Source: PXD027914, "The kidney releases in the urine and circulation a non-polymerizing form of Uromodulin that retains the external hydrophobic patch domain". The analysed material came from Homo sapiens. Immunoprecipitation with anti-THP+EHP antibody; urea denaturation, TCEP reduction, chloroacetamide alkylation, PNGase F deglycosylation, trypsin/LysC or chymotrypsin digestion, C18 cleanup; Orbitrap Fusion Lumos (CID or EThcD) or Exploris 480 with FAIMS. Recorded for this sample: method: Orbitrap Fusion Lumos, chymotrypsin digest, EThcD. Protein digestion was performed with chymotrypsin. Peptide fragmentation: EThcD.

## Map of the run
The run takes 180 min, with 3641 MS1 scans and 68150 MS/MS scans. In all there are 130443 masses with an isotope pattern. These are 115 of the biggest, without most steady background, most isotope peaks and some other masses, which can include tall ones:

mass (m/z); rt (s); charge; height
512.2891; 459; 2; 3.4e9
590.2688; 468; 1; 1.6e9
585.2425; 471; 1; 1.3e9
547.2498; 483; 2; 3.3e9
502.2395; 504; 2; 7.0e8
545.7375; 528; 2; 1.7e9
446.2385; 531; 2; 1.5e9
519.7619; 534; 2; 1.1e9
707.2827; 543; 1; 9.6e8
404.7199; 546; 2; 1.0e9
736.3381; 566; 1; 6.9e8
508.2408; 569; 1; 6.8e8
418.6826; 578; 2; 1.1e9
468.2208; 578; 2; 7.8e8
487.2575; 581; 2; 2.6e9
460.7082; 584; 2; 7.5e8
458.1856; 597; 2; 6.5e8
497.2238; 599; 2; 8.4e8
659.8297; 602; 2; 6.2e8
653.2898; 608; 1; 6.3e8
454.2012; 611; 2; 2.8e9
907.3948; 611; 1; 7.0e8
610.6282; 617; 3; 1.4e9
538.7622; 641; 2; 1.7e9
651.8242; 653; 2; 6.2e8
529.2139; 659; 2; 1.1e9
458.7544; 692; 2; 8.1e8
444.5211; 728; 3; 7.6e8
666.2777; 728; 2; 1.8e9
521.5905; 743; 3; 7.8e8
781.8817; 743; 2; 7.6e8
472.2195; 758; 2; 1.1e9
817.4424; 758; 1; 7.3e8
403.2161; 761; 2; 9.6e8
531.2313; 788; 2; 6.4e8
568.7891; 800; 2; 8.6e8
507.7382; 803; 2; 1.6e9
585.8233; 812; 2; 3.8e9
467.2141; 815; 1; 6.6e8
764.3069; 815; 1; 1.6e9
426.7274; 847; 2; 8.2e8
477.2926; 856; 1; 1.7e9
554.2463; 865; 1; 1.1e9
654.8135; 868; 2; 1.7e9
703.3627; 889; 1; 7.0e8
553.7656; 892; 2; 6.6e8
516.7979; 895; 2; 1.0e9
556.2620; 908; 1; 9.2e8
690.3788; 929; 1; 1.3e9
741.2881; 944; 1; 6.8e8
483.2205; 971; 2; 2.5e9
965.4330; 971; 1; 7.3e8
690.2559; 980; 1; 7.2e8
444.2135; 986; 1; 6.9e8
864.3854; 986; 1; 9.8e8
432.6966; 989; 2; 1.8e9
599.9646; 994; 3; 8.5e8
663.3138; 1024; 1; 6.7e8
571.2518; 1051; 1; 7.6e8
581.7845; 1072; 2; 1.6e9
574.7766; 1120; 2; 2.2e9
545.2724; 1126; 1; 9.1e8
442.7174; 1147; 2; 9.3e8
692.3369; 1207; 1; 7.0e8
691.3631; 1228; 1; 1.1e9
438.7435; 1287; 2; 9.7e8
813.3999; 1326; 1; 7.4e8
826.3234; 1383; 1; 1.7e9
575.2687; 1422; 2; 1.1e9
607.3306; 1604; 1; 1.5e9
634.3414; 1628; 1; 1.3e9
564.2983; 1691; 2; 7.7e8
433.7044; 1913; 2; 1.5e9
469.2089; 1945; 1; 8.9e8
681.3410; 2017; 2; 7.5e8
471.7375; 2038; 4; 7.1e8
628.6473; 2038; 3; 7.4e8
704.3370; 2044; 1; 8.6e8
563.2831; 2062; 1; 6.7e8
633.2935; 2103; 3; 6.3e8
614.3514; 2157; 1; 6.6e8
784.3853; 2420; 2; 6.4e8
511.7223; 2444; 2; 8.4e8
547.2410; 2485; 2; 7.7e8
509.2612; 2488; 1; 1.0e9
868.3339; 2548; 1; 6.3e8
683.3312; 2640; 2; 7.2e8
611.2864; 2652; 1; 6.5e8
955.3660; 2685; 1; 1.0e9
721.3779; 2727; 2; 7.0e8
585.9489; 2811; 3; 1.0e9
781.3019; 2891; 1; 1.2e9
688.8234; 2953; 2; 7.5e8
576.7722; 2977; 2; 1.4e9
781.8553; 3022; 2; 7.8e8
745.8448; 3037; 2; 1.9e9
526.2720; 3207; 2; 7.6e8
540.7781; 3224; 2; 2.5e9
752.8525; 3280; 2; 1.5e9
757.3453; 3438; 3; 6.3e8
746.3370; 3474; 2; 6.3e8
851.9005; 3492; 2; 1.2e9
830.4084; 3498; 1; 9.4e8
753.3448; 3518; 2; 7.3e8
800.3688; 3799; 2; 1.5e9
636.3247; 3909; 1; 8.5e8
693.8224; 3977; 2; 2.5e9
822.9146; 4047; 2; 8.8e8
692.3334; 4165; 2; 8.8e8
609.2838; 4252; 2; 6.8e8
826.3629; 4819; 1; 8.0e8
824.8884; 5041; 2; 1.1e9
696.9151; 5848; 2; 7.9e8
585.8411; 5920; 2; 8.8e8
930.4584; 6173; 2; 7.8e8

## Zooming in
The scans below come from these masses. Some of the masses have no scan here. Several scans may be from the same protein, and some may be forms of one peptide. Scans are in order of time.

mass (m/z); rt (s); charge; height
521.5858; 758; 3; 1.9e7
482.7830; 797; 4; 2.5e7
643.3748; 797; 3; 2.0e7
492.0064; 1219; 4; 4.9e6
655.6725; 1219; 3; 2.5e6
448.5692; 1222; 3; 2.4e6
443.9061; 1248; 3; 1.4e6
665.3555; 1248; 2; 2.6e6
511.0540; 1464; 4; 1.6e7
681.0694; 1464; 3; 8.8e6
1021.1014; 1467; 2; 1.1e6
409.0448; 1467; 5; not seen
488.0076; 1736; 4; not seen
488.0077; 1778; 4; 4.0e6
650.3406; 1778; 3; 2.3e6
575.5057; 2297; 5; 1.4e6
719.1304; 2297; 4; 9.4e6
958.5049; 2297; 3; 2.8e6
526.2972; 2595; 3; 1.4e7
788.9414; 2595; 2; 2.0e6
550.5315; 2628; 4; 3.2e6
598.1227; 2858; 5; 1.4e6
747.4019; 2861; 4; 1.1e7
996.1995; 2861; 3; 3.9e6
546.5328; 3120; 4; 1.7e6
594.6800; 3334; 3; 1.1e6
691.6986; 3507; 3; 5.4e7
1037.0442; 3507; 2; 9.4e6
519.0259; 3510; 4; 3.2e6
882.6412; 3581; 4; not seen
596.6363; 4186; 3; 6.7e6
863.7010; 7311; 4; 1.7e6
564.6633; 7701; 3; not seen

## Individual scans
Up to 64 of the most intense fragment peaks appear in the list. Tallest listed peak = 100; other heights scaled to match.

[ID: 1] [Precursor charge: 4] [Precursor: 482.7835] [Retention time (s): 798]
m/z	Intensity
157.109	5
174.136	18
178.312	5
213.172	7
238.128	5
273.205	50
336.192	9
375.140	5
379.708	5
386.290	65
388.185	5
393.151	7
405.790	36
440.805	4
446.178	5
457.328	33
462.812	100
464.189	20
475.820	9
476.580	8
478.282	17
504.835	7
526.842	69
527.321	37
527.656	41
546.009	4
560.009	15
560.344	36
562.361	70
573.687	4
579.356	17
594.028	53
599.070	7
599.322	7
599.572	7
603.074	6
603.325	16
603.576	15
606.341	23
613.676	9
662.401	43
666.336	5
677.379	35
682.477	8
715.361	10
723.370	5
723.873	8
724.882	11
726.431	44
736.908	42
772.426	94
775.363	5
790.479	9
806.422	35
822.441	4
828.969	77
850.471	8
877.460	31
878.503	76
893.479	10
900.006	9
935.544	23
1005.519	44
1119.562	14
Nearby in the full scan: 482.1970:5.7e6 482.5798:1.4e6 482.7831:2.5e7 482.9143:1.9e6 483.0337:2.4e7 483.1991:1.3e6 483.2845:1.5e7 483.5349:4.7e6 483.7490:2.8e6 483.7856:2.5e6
Peak assignments:
174.136 → c1+
273.205 → c2+
386.290 → c3+
405.790 → c7++
457.328 → c4+
462.812 → c8++
478.282 → z4+
526.842 → c9++
527.321 → c14+++
527.656 → c14+++ M+1
560.344 → c15+++
562.361 → c10++
594.028 → c16+++
606.341 → z5+
662.401 → c12++
677.379 → z6+
682.477 → c6+
726.431 → c13++
736.908 → z13++
772.426 → z14++
790.479 → c14++
806.422 → z7+
822.441 → y7+
828.969 → z15++
877.460 → z8+
878.503 → z16++
893.479 → y8+
1005.519 → z9+
1119.562 → z10+
What it could be:
- RVIAKPKNQAEAQKVTF	high

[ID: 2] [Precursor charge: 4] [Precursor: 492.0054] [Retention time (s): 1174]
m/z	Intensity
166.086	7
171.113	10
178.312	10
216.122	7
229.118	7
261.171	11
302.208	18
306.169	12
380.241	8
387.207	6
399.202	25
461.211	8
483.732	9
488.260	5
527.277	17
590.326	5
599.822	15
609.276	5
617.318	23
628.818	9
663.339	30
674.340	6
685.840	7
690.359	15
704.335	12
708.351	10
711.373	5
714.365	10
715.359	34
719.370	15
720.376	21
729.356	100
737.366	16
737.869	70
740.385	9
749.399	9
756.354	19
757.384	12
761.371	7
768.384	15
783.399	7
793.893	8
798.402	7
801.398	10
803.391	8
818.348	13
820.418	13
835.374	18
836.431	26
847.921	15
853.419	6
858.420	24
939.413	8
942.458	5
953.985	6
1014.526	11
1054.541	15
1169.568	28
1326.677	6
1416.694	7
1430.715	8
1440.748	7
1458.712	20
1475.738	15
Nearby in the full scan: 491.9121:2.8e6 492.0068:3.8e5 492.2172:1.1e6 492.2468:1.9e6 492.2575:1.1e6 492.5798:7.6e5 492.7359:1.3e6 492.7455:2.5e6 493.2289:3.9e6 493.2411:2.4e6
Peak assignments:
380.241 → c3+
488.260 → z4+
527.277 → c4+
599.822 → z11++
711.373 → c13++
720.376 → z14++
768.384 → c7+
783.399 → c15++
793.893 → z15++
847.921 → c16++
1440.748 → z14+H+
What it could be:
- HPKM[+15.9949]GPSFPSPKPGSERL	fairly high

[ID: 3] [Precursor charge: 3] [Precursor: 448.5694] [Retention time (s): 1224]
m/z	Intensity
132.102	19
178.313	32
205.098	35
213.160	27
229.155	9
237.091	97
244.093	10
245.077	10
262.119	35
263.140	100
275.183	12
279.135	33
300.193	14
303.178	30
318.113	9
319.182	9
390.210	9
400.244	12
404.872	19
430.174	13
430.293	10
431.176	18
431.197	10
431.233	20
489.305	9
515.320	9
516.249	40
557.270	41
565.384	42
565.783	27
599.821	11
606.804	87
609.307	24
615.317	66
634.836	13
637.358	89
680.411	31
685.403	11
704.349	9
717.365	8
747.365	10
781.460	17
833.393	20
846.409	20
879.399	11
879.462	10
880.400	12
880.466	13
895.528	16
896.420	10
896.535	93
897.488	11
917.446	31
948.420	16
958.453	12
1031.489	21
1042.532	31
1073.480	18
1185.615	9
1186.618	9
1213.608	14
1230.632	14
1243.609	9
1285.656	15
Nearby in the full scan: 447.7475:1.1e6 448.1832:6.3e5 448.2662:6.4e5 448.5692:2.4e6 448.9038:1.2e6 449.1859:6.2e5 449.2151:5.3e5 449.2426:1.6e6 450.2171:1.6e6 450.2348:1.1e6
Peak assignments:
132.102 → y1+
213.160 → y2-H2O+
303.178 → c2+
515.320 → y5+
516.249 → c8++
557.270 → b9++
565.783 → c9++
599.821 → z10++
606.804 → b10++
615.317 → c10++
717.365 → c5+
846.409 → c6+
917.446 → c7+
1031.489 → c8+
1042.532 → z9+
What it could be:
- ERREEEANVVL	high

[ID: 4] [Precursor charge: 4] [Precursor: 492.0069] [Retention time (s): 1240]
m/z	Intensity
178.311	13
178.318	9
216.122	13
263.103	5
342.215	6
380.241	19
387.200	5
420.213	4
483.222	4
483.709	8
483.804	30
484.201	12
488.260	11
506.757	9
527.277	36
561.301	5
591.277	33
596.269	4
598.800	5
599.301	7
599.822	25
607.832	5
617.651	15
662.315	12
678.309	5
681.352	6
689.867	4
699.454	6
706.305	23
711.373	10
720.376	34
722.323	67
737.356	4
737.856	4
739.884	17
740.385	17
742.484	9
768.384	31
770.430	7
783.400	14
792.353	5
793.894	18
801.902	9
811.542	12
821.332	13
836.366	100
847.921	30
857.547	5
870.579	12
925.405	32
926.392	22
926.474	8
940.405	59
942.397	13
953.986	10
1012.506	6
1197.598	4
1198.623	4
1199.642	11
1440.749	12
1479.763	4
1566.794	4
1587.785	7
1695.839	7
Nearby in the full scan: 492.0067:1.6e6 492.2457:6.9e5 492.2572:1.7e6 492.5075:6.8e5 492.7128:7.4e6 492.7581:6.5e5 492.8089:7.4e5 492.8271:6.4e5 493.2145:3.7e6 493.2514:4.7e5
Same precursor as scan 2. Recurring here: scan 2's c7+, c13++, c15++, c16++, z4+, z11++, z14++ and z15++.
Peak assignments:
380.241 → c3+
488.260 → z4+
506.757 → c9++
527.277 → c4+
561.301 → y5+
598.800 → c11++
599.301 → c11++ M+1
599.822 → z11++
607.832 → y11++
617.651 → c17+++
681.352 → c6+
711.373 → c13++
720.376 → z14++
739.884 → c14++
740.385 → c14++ M+1
768.384 → c7+
770.430 → z7+
783.400 → c15++
793.894 → z15++
801.902 → y15++
847.921 → c16++
1012.506 → c9+
1199.642 → z11+H+
1440.749 → z14+H+
1587.785 → z15+H+
What it could be:
- HPKM[+15.9949]GPSFPSPKPGSERL	high

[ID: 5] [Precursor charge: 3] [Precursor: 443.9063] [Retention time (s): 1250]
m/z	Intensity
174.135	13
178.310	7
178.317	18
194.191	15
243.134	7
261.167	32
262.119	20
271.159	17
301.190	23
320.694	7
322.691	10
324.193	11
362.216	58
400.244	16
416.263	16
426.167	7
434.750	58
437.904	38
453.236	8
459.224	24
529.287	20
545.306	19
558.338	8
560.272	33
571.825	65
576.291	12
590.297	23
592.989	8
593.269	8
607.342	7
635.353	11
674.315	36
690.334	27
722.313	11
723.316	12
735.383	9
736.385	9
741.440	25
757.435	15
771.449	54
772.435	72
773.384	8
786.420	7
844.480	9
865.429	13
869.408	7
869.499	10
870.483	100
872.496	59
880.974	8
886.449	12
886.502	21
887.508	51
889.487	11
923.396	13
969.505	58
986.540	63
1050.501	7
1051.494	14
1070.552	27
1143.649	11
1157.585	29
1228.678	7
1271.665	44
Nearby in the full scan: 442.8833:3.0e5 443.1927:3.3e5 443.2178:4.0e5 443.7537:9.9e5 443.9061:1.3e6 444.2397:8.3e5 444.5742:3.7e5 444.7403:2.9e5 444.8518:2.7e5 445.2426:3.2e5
Peak assignments:
174.135 → c1+
261.167 → c2+
271.159 → b5++
320.694 → b6++
362.216 → c3+
437.904 → precursor-H2O+++
459.224 → z3+
558.338 → c5+
560.272 → z4+
571.825 → c10++
576.291 → y4+
674.315 → z5+
690.334 → y5+
771.449 → c7+
773.384 → z6+
872.496 → c8+
886.449 → y7+
969.505 → b9+
986.540 → c9+
1070.552 → z9+
1157.585 → z10+
What it could be:
- RSTVPVNTNRW	high

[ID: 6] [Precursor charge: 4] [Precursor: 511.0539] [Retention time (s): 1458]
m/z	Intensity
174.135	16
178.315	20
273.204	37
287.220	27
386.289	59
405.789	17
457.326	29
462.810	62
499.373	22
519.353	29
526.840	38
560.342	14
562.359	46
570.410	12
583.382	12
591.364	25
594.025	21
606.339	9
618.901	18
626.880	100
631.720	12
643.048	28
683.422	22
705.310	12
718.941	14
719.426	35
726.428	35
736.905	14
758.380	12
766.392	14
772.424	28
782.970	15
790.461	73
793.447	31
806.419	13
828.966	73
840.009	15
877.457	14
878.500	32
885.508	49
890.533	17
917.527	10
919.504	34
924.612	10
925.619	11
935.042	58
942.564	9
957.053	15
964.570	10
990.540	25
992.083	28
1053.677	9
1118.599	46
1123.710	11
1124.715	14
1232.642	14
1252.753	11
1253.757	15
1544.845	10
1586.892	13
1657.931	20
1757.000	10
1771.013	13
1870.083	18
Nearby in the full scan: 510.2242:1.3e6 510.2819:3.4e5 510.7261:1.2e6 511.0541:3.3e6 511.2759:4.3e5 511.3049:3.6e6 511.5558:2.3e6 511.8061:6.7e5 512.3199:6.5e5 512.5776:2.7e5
Compared with scan 1, this peptide measures about 113.08 Da heavier. Recurring here: scan 1's z5+, z7+, z8+, z13++, z14++, z15++ and z16++. Moved by the same mass, divided by the ion's charge: that scan's c1+ to 287.220 (c2+ here), c2+ to 386.289 (c3+ here), c3+ to 499.373 (c4+ here), c4+ to 570.410 (c5+ here), c8++ to 519.353 (c9++ here).
Peak assignments:
287.220 → c2+
386.289 → c3+
499.373 → c4+
519.353 → c9++
570.410 → c5+
583.382 → c10++
606.339 → z5+
618.901 → c11++
631.720 → c17+++
683.422 → c12++
718.941 → c13++
736.905 → z13++
772.424 → z14++
782.970 → c14++
806.419 → z7+
828.966 → z15++
877.457 → z8+
878.500 → z16++
1544.845 → z14+H+
1657.931 → z15+H+
1757.000 → z16+H+
What it could be:
- LRVIAKPKNQAEAQKVTF	high

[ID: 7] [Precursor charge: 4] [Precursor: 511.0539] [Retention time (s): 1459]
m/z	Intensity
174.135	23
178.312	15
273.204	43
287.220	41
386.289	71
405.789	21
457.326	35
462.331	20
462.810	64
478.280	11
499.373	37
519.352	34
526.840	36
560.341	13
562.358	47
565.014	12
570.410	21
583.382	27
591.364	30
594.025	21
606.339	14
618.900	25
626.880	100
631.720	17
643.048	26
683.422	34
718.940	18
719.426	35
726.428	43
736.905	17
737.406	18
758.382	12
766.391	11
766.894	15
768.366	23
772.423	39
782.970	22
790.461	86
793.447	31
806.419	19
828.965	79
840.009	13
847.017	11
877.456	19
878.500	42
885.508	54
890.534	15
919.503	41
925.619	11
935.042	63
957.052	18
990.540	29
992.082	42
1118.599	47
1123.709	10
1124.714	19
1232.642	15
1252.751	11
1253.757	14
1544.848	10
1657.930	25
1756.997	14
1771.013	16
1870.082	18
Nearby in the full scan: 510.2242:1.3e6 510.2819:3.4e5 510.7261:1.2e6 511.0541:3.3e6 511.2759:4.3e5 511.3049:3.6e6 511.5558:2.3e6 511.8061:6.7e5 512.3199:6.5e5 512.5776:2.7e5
The same precursor as scan 6 and at about the same time. Shared peaks include scan 6's c17+++, z5+, z7+, z8+, z13++, z14++, z15++ and z16++.
Peak assignments:
287.220 → c2+
386.289 → c3+
462.331 → c8++
478.280 → z4+
499.373 → c4+
519.352 → c9++
565.014 → c15+++
570.410 → c5+
583.382 → c10++
606.339 → z5+
618.900 → c11++
631.720 → c17+++
683.422 → c12++
718.940 → c13++
736.905 → z13++
737.406 → z13++ M+1
772.423 → z14++
782.970 → c14++
806.419 → z7+
828.965 → z15++
847.017 → c15++
877.456 → z8+
878.500 → z16++
1544.848 → z14+H+
1657.930 → z15+H+
1756.997 → z16+H+
What it could be:
- LRVIAKPKNQAEAQKVTF	high

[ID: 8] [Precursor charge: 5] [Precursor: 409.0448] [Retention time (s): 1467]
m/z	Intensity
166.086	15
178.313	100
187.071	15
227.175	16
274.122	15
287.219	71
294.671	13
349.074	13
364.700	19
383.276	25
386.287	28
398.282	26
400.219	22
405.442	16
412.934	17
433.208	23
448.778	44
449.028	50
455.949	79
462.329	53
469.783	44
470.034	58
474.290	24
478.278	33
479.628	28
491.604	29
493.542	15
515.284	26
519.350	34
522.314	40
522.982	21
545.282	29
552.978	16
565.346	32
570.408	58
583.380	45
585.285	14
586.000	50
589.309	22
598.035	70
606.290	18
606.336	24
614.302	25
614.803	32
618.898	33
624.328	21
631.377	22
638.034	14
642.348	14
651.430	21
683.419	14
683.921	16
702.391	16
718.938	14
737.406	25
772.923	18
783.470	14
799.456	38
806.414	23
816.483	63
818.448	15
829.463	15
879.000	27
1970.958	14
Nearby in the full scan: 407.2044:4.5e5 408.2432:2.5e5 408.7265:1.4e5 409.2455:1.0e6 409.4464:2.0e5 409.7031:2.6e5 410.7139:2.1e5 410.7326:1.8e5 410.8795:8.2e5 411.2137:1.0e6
Same neutral mass as scan 6, in a different charge state and at about the same time. Recurring here: scan 6's c5+, c9++, c10++, c11++, c12++, c13++, z5+ and z7+.
Peak assignments:
166.086 → y1+
287.219 → c2+
386.287 → c3+
398.282 → c7++
405.442 → precursor-H2O^5
412.934 → c11+++
455.949 → c12+++
462.329 → c8++
478.278 → z4+
479.628 → c13+++
491.604 → z13+++
515.284 → z14+++
519.350 → c9++
522.314 → c14+++
552.978 → z15+++
570.408 → c5+
583.380 → c10++
586.000 → z16+++
598.035 → c16+++
606.336 → z5+
618.898 → c11++
624.328 → z11++
638.034 → z17+++
683.419 → c12++
683.921 → c12++ M+1
718.938 → c13++
806.414 → z7+
What it could be:
- LRVIAKPKNQAEAQKVTF	high

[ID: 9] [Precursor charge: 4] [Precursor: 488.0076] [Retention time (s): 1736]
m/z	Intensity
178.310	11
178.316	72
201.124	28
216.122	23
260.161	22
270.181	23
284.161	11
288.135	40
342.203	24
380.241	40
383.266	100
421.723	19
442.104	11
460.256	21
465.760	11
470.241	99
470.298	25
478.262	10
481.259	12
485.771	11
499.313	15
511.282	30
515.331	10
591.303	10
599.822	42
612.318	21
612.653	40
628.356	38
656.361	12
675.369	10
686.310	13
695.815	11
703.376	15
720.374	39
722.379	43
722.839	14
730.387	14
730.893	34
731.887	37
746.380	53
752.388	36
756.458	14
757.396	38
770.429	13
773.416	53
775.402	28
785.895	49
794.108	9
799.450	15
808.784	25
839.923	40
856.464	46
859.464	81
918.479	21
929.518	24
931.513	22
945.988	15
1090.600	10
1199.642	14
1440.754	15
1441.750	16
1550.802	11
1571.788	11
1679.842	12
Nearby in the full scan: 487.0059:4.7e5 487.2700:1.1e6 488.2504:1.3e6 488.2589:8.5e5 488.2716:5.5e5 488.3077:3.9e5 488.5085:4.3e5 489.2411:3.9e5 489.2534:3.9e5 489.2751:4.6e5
Compared with scan 2, this peptide measures about 15.99 Da lighter. The peaks in common include scan 2's c3+, z11++ and z14++. Moved by the same mass, divided by the ion's charge: that scan's c4+ to 511.282, c7+ to 752.388, c13++ to 703.376, c15++ to 775.402, c16++ to 839.923.
Peak assignments:
380.241 → c3+
485.771 → y9++
511.282 → c4+
599.822 → z11++
612.318 → c17+++
612.653 → c17+++ M+1
703.376 → c13++
720.374 → z14++
731.887 → c14++
752.388 → c7+
770.429 → z7+
775.402 → c15++
785.895 → z15++
839.923 → c16++
1199.642 → z11+H+
1440.754 → z14+H+
1441.750 → z14+H+ M+1
1571.788 → z15+H+
What it could be:
- HPKMGPSFPSPKPGSERL	high

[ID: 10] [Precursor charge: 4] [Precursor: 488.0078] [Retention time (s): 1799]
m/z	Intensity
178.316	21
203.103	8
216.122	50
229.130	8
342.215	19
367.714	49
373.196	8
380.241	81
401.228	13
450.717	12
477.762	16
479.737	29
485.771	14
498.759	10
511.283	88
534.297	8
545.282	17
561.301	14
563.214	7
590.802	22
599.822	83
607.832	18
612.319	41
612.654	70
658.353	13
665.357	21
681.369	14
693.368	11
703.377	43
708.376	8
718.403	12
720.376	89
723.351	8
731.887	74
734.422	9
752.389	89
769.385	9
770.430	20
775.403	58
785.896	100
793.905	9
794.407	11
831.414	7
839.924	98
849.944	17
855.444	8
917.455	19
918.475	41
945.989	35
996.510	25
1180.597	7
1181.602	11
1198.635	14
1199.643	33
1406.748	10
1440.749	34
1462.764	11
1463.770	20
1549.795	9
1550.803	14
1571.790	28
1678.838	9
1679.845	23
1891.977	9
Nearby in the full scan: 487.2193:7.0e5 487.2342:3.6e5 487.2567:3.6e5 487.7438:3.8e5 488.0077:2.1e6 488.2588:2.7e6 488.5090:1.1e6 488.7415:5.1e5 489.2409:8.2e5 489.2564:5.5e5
The same precursor as scan 9. Recurring here: scan 9's c15++, c16++, c17+++, y9++, z7+, z11++, z14++ and z15++.
Peak assignments:
380.241 → c3+
401.228 → z3+
477.762 → z9++
485.771 → y9++
498.759 → c9++
511.283 → c4+
534.297 → y10++
545.282 → z5+
561.301 → y5+
590.802 → c11++
599.822 → z11++
607.832 → y11++
612.319 → c17+++
612.654 → c17+++ M+1
658.353 → y6+
665.357 → c6+
703.377 → c13++
720.376 → z14++
731.887 → c14++
752.389 → c7+
770.430 → z7+
775.403 → c15++
785.896 → z15++
793.905 → y15++
794.407 → y15++ M+1
831.414 → b16++
839.924 → c16++
849.944 → z16++
996.510 → c9+
1180.597 → c11+
1181.602 → c11+ M+1
1198.635 → z11+
1199.643 → z11+H+
1440.749 → z14+H+
1462.764 → c14+
1463.770 → c14+ M+1
1549.795 → c15+
1550.803 → c15+ M+1
1571.790 → z15+H+
1678.838 → c16+
What it could be:
- HPKMGPSFPSPKPGSERL	high

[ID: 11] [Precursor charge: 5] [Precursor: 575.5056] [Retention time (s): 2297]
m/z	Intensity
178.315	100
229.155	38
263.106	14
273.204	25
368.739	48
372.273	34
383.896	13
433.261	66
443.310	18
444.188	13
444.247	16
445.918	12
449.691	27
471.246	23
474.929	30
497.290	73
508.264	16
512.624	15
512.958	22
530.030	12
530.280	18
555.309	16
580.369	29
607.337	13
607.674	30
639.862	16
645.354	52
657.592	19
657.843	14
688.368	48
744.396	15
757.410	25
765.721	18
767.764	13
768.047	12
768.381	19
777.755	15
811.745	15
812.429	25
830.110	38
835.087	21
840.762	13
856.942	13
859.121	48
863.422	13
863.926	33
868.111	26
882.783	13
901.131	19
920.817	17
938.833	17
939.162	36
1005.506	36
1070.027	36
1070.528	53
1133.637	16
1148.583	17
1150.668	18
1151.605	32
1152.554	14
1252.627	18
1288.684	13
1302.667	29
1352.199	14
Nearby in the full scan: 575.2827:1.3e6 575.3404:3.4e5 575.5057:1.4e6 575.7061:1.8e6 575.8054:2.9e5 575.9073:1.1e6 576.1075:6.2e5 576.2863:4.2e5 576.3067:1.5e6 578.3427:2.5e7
Peak assignments:
229.155 → y2+
273.204 → c2+
368.739 → c6++
372.273 → c3+
383.896 → c9+++
433.261 → c7++
443.310 → c4+
445.918 → c11+++
474.929 → c12+++
497.290 → c8++
512.624 → c13+++
512.958 → c13+++ M+1
555.309 → c14+++
580.369 → c5+
607.337 → c16+++
639.862 → c10++
645.354 → c17+++
688.368 → c18+++
744.396 → c20+++
757.410 → y8+
765.721 → z22+++
812.429 → z9+
830.110 → c23+++
835.087 → z24+++
859.121 → c24+++
868.111 → z25+++
901.131 → z26+++
1005.506 → z20++
1070.027 → z21++
1070.528 → z21++ M+1
What it could be:
- RVVAHREQREGSLQVGNEAPVTGSSPL	high

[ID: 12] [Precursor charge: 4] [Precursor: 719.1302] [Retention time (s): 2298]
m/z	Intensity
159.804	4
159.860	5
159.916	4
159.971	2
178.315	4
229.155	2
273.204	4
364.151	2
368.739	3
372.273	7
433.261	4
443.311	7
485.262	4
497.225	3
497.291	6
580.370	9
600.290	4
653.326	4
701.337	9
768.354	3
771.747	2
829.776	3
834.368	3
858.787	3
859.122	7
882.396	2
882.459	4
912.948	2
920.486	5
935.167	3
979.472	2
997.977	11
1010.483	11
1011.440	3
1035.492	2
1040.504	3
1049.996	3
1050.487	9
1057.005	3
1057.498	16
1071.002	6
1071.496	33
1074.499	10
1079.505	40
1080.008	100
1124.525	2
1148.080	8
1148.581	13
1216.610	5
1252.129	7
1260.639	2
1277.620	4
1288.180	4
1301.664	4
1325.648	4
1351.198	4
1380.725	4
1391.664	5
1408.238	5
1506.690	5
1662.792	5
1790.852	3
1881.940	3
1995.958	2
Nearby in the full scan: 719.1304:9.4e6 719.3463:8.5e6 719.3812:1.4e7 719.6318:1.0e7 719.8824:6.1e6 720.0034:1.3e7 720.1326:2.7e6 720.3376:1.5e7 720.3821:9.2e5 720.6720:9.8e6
The same neutral mass as scan 11, at another charge and at about the same time. The peaks in common include that scan's c3+, c4+, c5+, c6++, c7++, c8++, c24+++ and y2+.
Peak assignments:
229.155 → y2+
273.204 → c2+
368.739 → c6++
372.273 → c3+
433.261 → c7++
443.311 → c4+
497.291 → c8++
580.370 → c5+
771.747 → b21+++
859.122 → c24+++
882.459 → b25+++
920.486 → c26+++
1148.080 → z22++
1148.581 → z22++ M+1
1216.610 → z23++
1252.129 → z24++
1288.180 → c24++
1301.664 → z25++
1351.198 → z26++
1881.940 → z19+
What it could be:
- RVVAHREQREGSLQVGNEAPVTGSSPL	fairly high

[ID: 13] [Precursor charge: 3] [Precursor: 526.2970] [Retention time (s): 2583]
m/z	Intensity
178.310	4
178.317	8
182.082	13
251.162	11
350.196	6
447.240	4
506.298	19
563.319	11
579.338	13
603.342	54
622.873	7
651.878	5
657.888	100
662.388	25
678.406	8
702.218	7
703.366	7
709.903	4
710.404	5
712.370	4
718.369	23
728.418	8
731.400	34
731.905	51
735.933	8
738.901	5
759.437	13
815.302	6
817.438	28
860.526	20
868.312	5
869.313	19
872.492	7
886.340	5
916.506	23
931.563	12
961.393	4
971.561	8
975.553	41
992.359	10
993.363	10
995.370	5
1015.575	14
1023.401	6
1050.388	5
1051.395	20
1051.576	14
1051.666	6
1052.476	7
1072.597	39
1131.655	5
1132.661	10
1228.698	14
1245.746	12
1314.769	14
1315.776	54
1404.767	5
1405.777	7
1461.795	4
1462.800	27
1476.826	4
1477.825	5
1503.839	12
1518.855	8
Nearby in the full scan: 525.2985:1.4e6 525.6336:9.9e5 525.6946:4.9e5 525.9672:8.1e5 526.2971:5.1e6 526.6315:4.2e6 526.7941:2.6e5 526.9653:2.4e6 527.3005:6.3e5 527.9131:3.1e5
Peak assignments:
350.196 → z3+
447.240 → c4+
506.298 → z4+
563.319 → z5+
579.338 → y5+
603.342 → c5+
622.873 → z11++
662.388 → z6+
678.406 → y6+
718.369 → c6+
731.400 → z13++
731.905 → c13++
817.438 → c7+
860.526 → z8+
916.506 → c8+
975.553 → z9+
1015.575 → c9+
1072.597 → c10+
1131.655 → z10+
1132.661 → z10+H+
1228.698 → c11+
1245.746 → z11+H+
1404.767 → z12+
1405.777 → z12+H+
1461.795 → z13+
1462.800 → c13+
What it could be:
- VGC[+57.0215]LRDVVVGRHPL	high

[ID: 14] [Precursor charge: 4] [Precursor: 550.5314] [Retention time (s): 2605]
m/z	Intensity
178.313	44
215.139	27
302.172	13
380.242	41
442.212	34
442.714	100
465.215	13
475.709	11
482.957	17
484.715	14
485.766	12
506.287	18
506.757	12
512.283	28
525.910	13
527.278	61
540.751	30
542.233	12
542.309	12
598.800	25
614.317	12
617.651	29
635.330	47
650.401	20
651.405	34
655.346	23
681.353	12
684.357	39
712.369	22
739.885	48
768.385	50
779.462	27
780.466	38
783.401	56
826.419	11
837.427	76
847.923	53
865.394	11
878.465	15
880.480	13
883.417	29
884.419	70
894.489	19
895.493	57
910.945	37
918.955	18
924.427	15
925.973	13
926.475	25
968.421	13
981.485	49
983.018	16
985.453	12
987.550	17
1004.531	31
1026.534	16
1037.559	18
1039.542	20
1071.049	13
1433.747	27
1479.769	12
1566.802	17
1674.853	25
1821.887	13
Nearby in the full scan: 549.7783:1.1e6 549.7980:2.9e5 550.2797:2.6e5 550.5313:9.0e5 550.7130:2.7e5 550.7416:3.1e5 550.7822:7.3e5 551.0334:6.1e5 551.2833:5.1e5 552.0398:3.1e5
Against scan 4, the neutral mass is about 234.10 Da heavier. Shared peaks include scan 4's c6+, c7+, c9++, c11++, c14++, c15++, c16++ and c17+++. Moved by the same mass, divided by the ion's charge: that scan's y15++ to 918.955 (y17++ here), z7+ to 1004.531 (z9+ here), z14++ to 837.427 (z16++ here), z15++ to 910.945 (z17++ here).
Peak assignments:
380.242 → c3+
506.287 → z4+
506.757 → c9++
527.278 → c4+
598.800 → c11++
617.651 → c17+++
635.330 → z5+
655.346 → c18+++
681.353 → c6+
684.357 → c19+++
739.885 → c14++
768.385 → c7+
783.401 → c15++
837.427 → z16++
847.923 → c16++
910.945 → z17++
918.955 → y17++
925.973 → c17++
926.475 → c17++ M+1
1004.531 → z9+
1433.747 → z13+H+
1674.853 → z16+H+
1821.887 → z17+H+
What it could be:
- HPKM[+15.9949]GPSFPSPKPGSERLSF	high

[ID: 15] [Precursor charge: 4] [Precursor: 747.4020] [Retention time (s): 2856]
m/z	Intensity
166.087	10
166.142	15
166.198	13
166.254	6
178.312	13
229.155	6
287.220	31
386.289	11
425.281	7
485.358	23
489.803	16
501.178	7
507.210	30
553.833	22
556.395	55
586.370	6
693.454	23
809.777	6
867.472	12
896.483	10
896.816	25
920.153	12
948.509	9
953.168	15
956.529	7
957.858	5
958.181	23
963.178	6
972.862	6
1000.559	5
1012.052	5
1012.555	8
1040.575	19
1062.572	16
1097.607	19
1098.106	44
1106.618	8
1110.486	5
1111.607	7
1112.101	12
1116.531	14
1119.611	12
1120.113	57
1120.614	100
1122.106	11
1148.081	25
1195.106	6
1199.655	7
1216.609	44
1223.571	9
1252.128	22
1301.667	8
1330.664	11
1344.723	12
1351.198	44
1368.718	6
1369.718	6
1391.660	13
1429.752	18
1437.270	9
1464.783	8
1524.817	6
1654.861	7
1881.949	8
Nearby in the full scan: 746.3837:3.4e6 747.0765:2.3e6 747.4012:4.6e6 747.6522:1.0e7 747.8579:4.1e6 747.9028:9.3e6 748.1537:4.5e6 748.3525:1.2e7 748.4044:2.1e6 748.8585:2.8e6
Relative to scan 12, the neutral mass is about 113.09 Da heavier. Recurring here: that scan's y2+, z19+, z22++, z23++, z24++, z25++ and z26++. Moved by the same mass, divided by the ion's charge: scan 12's b25+++ to 920.153 (b26+++ here), c2+ to 386.289 (c3+ here), c3+ to 485.358 (c4+ here), c4+ to 556.395 (c5+ here), c5+ to 693.454 (c6+ here).
Peak assignments:
229.155 → y2+
287.220 → c2+
386.289 → c3+
425.281 → c7++
485.358 → c4+
489.803 → c8++
553.833 → c9++
556.395 → c5+
693.454 → c6+
896.816 → c25+++
920.153 → b26+++
953.168 → z27+++
958.181 → c27+++
1148.081 → z22++
1216.609 → z23++
1252.128 → z24++
1301.667 → z25++
1344.723 → c25++
1351.198 → z26++
1437.270 → y27++
1881.949 → z19+
What it could be:
- LRVVAHREQREGSLQVGNEAPVTGSSPL	fairly high

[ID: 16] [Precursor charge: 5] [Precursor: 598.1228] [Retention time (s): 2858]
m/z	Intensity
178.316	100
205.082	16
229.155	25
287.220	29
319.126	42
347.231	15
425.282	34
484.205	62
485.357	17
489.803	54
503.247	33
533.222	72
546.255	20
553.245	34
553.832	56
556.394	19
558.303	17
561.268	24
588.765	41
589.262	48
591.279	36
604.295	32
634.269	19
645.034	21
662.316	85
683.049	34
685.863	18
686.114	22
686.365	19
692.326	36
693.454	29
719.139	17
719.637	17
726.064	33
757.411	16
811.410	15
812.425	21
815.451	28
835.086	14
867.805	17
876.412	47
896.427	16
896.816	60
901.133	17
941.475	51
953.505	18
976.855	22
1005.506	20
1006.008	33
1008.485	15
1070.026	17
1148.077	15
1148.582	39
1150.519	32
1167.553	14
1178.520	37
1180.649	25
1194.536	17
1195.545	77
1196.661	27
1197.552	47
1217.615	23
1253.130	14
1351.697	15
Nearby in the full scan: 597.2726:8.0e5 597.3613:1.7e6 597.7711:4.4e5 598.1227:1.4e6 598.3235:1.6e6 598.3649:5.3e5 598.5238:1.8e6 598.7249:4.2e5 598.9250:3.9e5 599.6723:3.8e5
Same neutral mass as scan 15, at another charge and at about the same time. Recurring here: scan 15's c5+, c6+, c7++, c8++, c9++, c25+++, y2+ and z22++.
Peak assignments:
229.155 → y2+
287.220 → c2+
347.231 → c6++
425.282 → c7++
485.357 → c4+
489.803 → c8++
553.832 → c9++
556.394 → c5+
645.034 → c17+++
683.049 → c18+++
693.454 → c6+
726.064 → c19+++
757.411 → y8+
811.410 → z23+++
812.425 → z9+
835.086 → z24+++
867.805 → c24+++
896.816 → c25+++
901.133 → z26+++
941.475 → z10+
1005.506 → z20++
1006.008 → z20++ M+1
1070.026 → z21++
1148.077 → z22++
1148.582 → z22++ M+1
What it could be:
- LRVVAHREQREGSLQVGNEAPVTGSSPL	high

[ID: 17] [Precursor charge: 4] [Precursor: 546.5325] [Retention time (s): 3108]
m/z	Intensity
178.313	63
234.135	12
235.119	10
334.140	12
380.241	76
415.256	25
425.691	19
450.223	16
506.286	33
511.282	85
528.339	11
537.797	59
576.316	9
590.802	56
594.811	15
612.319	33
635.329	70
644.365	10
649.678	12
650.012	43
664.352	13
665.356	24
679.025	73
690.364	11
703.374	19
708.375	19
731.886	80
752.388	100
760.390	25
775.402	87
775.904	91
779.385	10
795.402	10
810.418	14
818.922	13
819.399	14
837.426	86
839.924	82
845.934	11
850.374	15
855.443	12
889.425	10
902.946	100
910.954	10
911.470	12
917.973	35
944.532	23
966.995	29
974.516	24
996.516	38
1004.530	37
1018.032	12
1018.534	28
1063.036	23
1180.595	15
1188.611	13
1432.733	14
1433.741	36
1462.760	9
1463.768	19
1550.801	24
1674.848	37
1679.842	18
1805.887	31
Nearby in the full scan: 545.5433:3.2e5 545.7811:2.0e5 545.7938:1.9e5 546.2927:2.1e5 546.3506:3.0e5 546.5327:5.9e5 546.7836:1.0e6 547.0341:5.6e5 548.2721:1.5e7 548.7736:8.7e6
Against scan 14, the neutral mass is about 16.00 Da lighter. Recurring here: scan 14's c3+, z4+, z5+, z9+ and z16++. Shifted by that mass, divided by the ion's charge: scan 14's c4+ to 511.282, c6+ to 665.356, c7+ to 752.388, c11++ to 590.802, c14++ to 731.886.
Peak assignments:
235.119 → b2+
380.241 → c3+
506.286 → z4+
511.282 → c4+
590.802 → c11++
594.811 → z11++
612.319 → c17+++
635.329 → z5+
650.012 → c18+++
664.352 → c6-H+
665.356 → c6+
679.025 → c19+++
703.374 → c13++
731.886 → c14++
752.388 → c7+
760.390 → z14++
775.402 → c15++
775.904 → c15++ M+1
779.385 → z7+
795.402 → y7+
837.426 → z16++
839.924 → c16++
902.946 → z17++
910.954 → y17++
917.973 → c17++
966.995 → z18++
974.516 → c18++
996.516 → c9+
1004.530 → z9+
1018.032 → c19++
1018.534 → c19++ M+1
1180.595 → c11+
1188.611 → z11+
1432.733 → z13+
1433.741 → z13+H+
1462.760 → c14+
1674.848 → z16+H+
1805.887 → z17+H+
What it could be:
- HPKMGPSFPSPKPGSERLSF	high

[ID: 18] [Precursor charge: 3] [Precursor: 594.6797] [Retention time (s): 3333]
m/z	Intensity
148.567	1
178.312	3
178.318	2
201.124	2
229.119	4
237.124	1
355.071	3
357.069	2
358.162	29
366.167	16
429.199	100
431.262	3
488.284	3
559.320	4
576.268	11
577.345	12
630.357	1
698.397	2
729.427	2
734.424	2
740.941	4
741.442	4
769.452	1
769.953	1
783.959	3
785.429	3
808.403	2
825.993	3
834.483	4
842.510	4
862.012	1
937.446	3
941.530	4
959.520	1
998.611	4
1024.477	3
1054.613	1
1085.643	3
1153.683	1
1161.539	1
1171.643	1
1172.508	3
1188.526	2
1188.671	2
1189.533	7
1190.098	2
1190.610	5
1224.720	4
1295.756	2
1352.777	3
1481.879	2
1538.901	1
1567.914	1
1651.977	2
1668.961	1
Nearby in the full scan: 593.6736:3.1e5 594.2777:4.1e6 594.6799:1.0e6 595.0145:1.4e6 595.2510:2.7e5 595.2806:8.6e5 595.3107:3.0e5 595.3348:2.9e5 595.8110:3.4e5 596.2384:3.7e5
Peak assignments:
201.124 → a2+
229.119 → b2+
431.262 → c4+
488.284 → c5+
559.320 → c6+
577.345 → z10++
630.357 → c7+
698.397 → z6+
729.427 → c8+
734.424 → c14++
740.941 → z14++
741.442 → z14++ M+1
769.452 → z15++
769.953 → z15++ M+1
783.959 → c15++
785.429 → z7+
825.993 → z16++
834.483 → c16++
842.510 → c9+
941.530 → z8+
998.611 → c10+
1054.613 → z9+
1085.643 → c11+
1153.683 → z10+
1224.720 → b12+
1295.756 → z12+
1352.777 → z13+
1481.879 → z14+H+
1538.901 → z15+H+
1651.977 → z16+H+
What it could be:
- DLGKGAAVIRSREPVTL	high

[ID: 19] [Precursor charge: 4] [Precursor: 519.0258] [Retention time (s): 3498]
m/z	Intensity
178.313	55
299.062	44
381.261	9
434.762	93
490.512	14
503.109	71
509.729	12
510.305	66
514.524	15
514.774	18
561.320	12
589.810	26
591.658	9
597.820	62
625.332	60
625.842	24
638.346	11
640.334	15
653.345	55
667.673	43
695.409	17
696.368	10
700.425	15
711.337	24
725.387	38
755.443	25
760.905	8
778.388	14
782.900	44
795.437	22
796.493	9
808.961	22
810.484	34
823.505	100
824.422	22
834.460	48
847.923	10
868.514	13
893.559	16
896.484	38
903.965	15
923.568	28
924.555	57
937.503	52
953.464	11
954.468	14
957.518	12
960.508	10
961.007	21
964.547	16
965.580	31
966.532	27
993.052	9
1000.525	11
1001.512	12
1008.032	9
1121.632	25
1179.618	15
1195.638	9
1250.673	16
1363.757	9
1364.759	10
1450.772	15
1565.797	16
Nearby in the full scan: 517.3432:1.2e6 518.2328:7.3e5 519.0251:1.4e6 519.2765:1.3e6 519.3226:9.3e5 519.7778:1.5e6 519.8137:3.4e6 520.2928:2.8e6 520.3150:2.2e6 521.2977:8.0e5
Peak assignments:
381.261 → c3+
510.305 → c4+
514.524 → precursor-H2O++++
514.774 → precursor-NH3++++
561.320 → c10++
589.810 → z10++
597.820 → y10++
625.332 → c5+
625.842 → c11++
640.334 → z11++
653.345 → b17+++
696.368 → c6+
711.337 → z6+
725.387 → z13++
782.900 → z14++
795.437 → c7+
808.961 → c14++
824.422 → z7+
896.484 → c8+
903.965 → z16++
937.503 → c16++
953.464 → z8+
954.468 → z8+H+
960.508 → z17++
961.007 → z17++ M+1
1121.632 → c10+
1179.618 → z10+H+
1250.673 → c11+
1363.757 → c12+
1364.759 → c12+ M+1
1450.772 → z13+H+
1565.797 → z14+H+
What it could be:
- HLLEDAVTKPELRPC[+57.0215]PTP	high

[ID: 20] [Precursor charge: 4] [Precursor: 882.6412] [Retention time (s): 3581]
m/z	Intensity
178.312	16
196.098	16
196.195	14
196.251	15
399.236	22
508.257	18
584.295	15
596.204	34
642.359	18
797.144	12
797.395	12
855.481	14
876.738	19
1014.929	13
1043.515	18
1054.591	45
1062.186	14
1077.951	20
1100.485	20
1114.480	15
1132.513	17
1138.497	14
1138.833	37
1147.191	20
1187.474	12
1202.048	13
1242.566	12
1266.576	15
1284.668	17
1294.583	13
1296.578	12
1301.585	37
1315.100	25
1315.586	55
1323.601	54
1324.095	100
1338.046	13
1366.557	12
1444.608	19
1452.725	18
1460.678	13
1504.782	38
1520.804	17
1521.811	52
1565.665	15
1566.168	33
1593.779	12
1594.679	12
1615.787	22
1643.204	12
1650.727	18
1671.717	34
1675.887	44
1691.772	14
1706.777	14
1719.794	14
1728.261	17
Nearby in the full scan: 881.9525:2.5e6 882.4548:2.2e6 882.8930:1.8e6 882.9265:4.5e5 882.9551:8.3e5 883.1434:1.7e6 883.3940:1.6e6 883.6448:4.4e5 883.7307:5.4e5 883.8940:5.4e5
Peak assignments:
399.236 → c5+
642.359 → c8+
855.481 → c10+
1100.485 → c33+++
1114.480 → z33+++
1138.497 → c34+++
1138.833 → c34+++ M+1
1187.474 → z21++
1284.668 → c15+
1296.578 → c26++
1565.665 → z30++
1566.168 → z30++ M+1
1650.727 → y32++
What it could be:
- GIGPGAATRGSGVGEC[+57.0215]GDHPC[+57.0215]LPNPC[+57.0215]HGGAPC[+57.0215]QNL	fairly high

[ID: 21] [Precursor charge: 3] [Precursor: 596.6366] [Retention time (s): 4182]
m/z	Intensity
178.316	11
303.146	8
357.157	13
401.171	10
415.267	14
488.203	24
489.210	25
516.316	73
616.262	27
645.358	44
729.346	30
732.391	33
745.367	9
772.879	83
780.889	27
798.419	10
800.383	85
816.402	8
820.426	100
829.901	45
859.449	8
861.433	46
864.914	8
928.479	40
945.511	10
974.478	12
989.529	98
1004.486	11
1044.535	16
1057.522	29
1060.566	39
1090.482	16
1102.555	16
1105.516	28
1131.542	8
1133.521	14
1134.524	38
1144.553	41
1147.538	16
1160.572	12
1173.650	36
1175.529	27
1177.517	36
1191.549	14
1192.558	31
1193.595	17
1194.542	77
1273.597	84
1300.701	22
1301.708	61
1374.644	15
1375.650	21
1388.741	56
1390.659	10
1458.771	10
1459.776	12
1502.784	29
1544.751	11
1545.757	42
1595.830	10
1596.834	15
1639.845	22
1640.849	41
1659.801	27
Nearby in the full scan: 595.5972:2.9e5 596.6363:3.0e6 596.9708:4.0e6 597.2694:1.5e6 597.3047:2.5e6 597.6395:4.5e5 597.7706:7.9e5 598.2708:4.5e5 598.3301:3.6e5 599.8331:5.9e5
Peak assignments:
303.146 → y2+
401.171 → z3+
415.267 → c4+
488.203 → z4+
489.210 → z4+H+
516.316 → c5+
616.262 → z5+
645.358 → c6+
729.346 → z6+
732.391 → c7+
745.367 → y6+
772.879 → z14++
780.889 → y14++
800.383 → z7+
816.402 → y7+
820.426 → c15++
829.901 → z15++
861.433 → c8+
928.479 → z8+
989.529 → c9+
1057.522 → z9+
1060.566 → c10+
1144.553 → z10+
1160.572 → y10+
1173.650 → c11+
1273.597 → z11+
1300.701 → c12-H+
1301.708 → c12+
1374.644 → z12+
1375.650 → z12+H+
1388.741 → c13+
1390.659 → y12+
1502.784 → c14+
1544.751 → z14+
1545.757 → z14+H+
1639.845 → c15+
1640.849 → c15+ M+1
1659.801 → z15+H+
What it could be:
- LNAVTESEKALQSNHF	high

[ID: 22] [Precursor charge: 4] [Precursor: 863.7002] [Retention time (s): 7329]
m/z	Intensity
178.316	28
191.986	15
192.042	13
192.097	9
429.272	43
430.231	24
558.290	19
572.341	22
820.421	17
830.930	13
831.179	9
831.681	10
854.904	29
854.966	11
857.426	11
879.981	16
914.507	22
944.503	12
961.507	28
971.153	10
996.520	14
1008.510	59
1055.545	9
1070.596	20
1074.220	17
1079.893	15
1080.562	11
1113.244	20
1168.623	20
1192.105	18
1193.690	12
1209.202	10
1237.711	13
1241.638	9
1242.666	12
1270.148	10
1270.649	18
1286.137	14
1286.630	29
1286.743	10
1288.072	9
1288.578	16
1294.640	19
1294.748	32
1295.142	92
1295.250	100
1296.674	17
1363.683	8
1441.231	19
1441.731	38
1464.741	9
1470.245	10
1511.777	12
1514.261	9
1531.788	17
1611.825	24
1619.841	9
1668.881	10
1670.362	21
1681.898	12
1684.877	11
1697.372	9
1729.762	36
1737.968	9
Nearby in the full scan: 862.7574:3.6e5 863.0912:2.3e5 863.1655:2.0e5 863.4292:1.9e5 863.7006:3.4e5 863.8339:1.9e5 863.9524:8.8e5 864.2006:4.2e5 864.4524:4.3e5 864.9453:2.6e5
Peak assignments:
429.272 → y4+
572.341 → c6+
879.981 → c17++
914.507 → c9+
944.503 → c18++
961.507 → z17++
1008.510 → b28+++
1070.596 → c11+
1079.893 → y30+++
1113.244 → c31+++
1192.105 → z21++
1241.638 → z22++
1270.148 → z23++
1270.649 → z23++ M+1
1441.231 → z26++
1441.731 → z26++ M+1
1531.788 → c15+
What it could be:
- TLVPSGRADGVTVTC[+57.0215]KVEHESFEEPALIPVTL	fairly high

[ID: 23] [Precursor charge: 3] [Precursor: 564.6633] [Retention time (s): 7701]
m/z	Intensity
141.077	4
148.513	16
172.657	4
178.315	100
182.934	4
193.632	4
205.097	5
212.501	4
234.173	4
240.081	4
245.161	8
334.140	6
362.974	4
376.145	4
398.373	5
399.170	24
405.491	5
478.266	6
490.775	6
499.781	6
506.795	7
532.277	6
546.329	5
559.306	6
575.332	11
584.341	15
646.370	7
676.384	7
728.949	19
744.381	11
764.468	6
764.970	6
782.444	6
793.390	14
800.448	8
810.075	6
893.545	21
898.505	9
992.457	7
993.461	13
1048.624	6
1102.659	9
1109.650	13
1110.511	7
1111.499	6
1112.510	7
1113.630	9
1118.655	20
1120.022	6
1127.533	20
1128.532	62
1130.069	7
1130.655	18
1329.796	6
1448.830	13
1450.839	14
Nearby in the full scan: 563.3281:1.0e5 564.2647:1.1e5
Peak assignments:
245.161 → c3+
478.266 → y4+
506.795 → y10++
575.332 → z5+
584.341 → c6+
646.370 → z6+
676.384 → y13++
728.949 → c15++
764.468 → c16++
764.970 → c16++ M+1
800.448 → z8+
893.545 → c9+
898.505 → y9-NH3+
1109.650 → z11+
1118.655 → c12+
1448.830 → z14+
What it could be:
- LGGLPELPVGPALPKAY	high

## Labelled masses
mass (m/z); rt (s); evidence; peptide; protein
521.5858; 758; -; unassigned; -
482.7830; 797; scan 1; RVIAKPKNQAEAQKVTF; NECTIN2
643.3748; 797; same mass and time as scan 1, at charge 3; RVIAKPKNQAEAQKVTF; NECTIN2
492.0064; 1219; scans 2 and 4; HPKM[+15.9949]GPSFPSPKPGSERL; NECTIN2
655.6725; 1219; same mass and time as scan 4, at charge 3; HPKM[+15.9949]GPSFPSPKPGSERL; NECTIN2
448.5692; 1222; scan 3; ERREEEANVVL; AGRN
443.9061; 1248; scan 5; RSTVPVNTNRW; AGRN
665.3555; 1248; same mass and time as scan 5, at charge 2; RSTVPVNTNRW; AGRN
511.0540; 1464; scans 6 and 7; LRVIAKPKNQAEAQKVTF; NECTIN2
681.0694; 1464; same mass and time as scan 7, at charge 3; LRVIAKPKNQAEAQKVTF; NECTIN2
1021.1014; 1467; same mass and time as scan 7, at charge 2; LRVIAKPKNQAEAQKVTF; NECTIN2
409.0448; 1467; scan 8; LRVIAKPKNQAEAQKVTF; NECTIN2
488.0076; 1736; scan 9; HPKMGPSFPSPKPGSERL; NECTIN2
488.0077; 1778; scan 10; HPKMGPSFPSPKPGSERL; NECTIN2
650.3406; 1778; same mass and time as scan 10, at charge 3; HPKMGPSFPSPKPGSERL; NECTIN2
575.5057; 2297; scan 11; RVVAHREQREGSLQVGNEAPVTGSSPL; AGRN
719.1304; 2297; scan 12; RVVAHREQREGSLQVGNEAPVTGSSPL; AGRN
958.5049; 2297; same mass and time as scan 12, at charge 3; RVVAHREQREGSLQVGNEAPVTGSSPL; AGRN
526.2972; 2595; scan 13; VGC[+57.0215]LRDVVVGRHPL; AGRN
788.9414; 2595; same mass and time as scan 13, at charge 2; VGC[+57.0215]LRDVVVGRHPL; AGRN
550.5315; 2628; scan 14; HPKM[+15.9949]GPSFPSPKPGSERLSF; NECTIN2
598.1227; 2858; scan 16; LRVVAHREQREGSLQVGNEAPVTGSSPL; AGRN
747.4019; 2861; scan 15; LRVVAHREQREGSLQVGNEAPVTGSSPL; AGRN
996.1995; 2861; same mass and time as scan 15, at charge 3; LRVVAHREQREGSLQVGNEAPVTGSSPL; AGRN
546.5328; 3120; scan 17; HPKMGPSFPSPKPGSERLSF; NECTIN2
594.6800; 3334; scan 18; DLGKGAAVIRSREPVTL; AGRN
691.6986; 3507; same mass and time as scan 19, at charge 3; HLLEDAVTKPELRPC[+57.0215]PTP; AGRN
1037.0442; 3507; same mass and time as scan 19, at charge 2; HLLEDAVTKPELRPC[+57.0215]PTP; AGRN
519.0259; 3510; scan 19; HLLEDAVTKPELRPC[+57.0215]PTP; AGRN
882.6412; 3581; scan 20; GIGPGAATRGSGVGEC[+57.0215]GDHPC[+57.0215]LPNPC[+57.0215]HGGAPC[+57.0215]QNL; AGRN
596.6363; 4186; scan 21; LNAVTESEKALQSNHF; a variant or close relative of AGRN
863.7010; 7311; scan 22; TLVPSGRADGVTVTC[+57.0215]KVEHESFEEPALIPVTL; NECTIN2
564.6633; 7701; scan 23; LGGLPELPVGPALPKAY; AGRN

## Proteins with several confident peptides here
- Scans 1, 2, 4, 6, 7, 8, 9, 10, 14, 17 and 22: 5 peptides of Nectin-2 (NECTIN2, Q92692). These scans cover residues 86-105, 156-173 and 224-255 of its 538 residues.
- Scans 3, 5, 11, 12, 13, 15, 16, 18, 19, 20, 21 and 23: 10 peptides of Agrin (AGRN, O00468) or of its close relatives.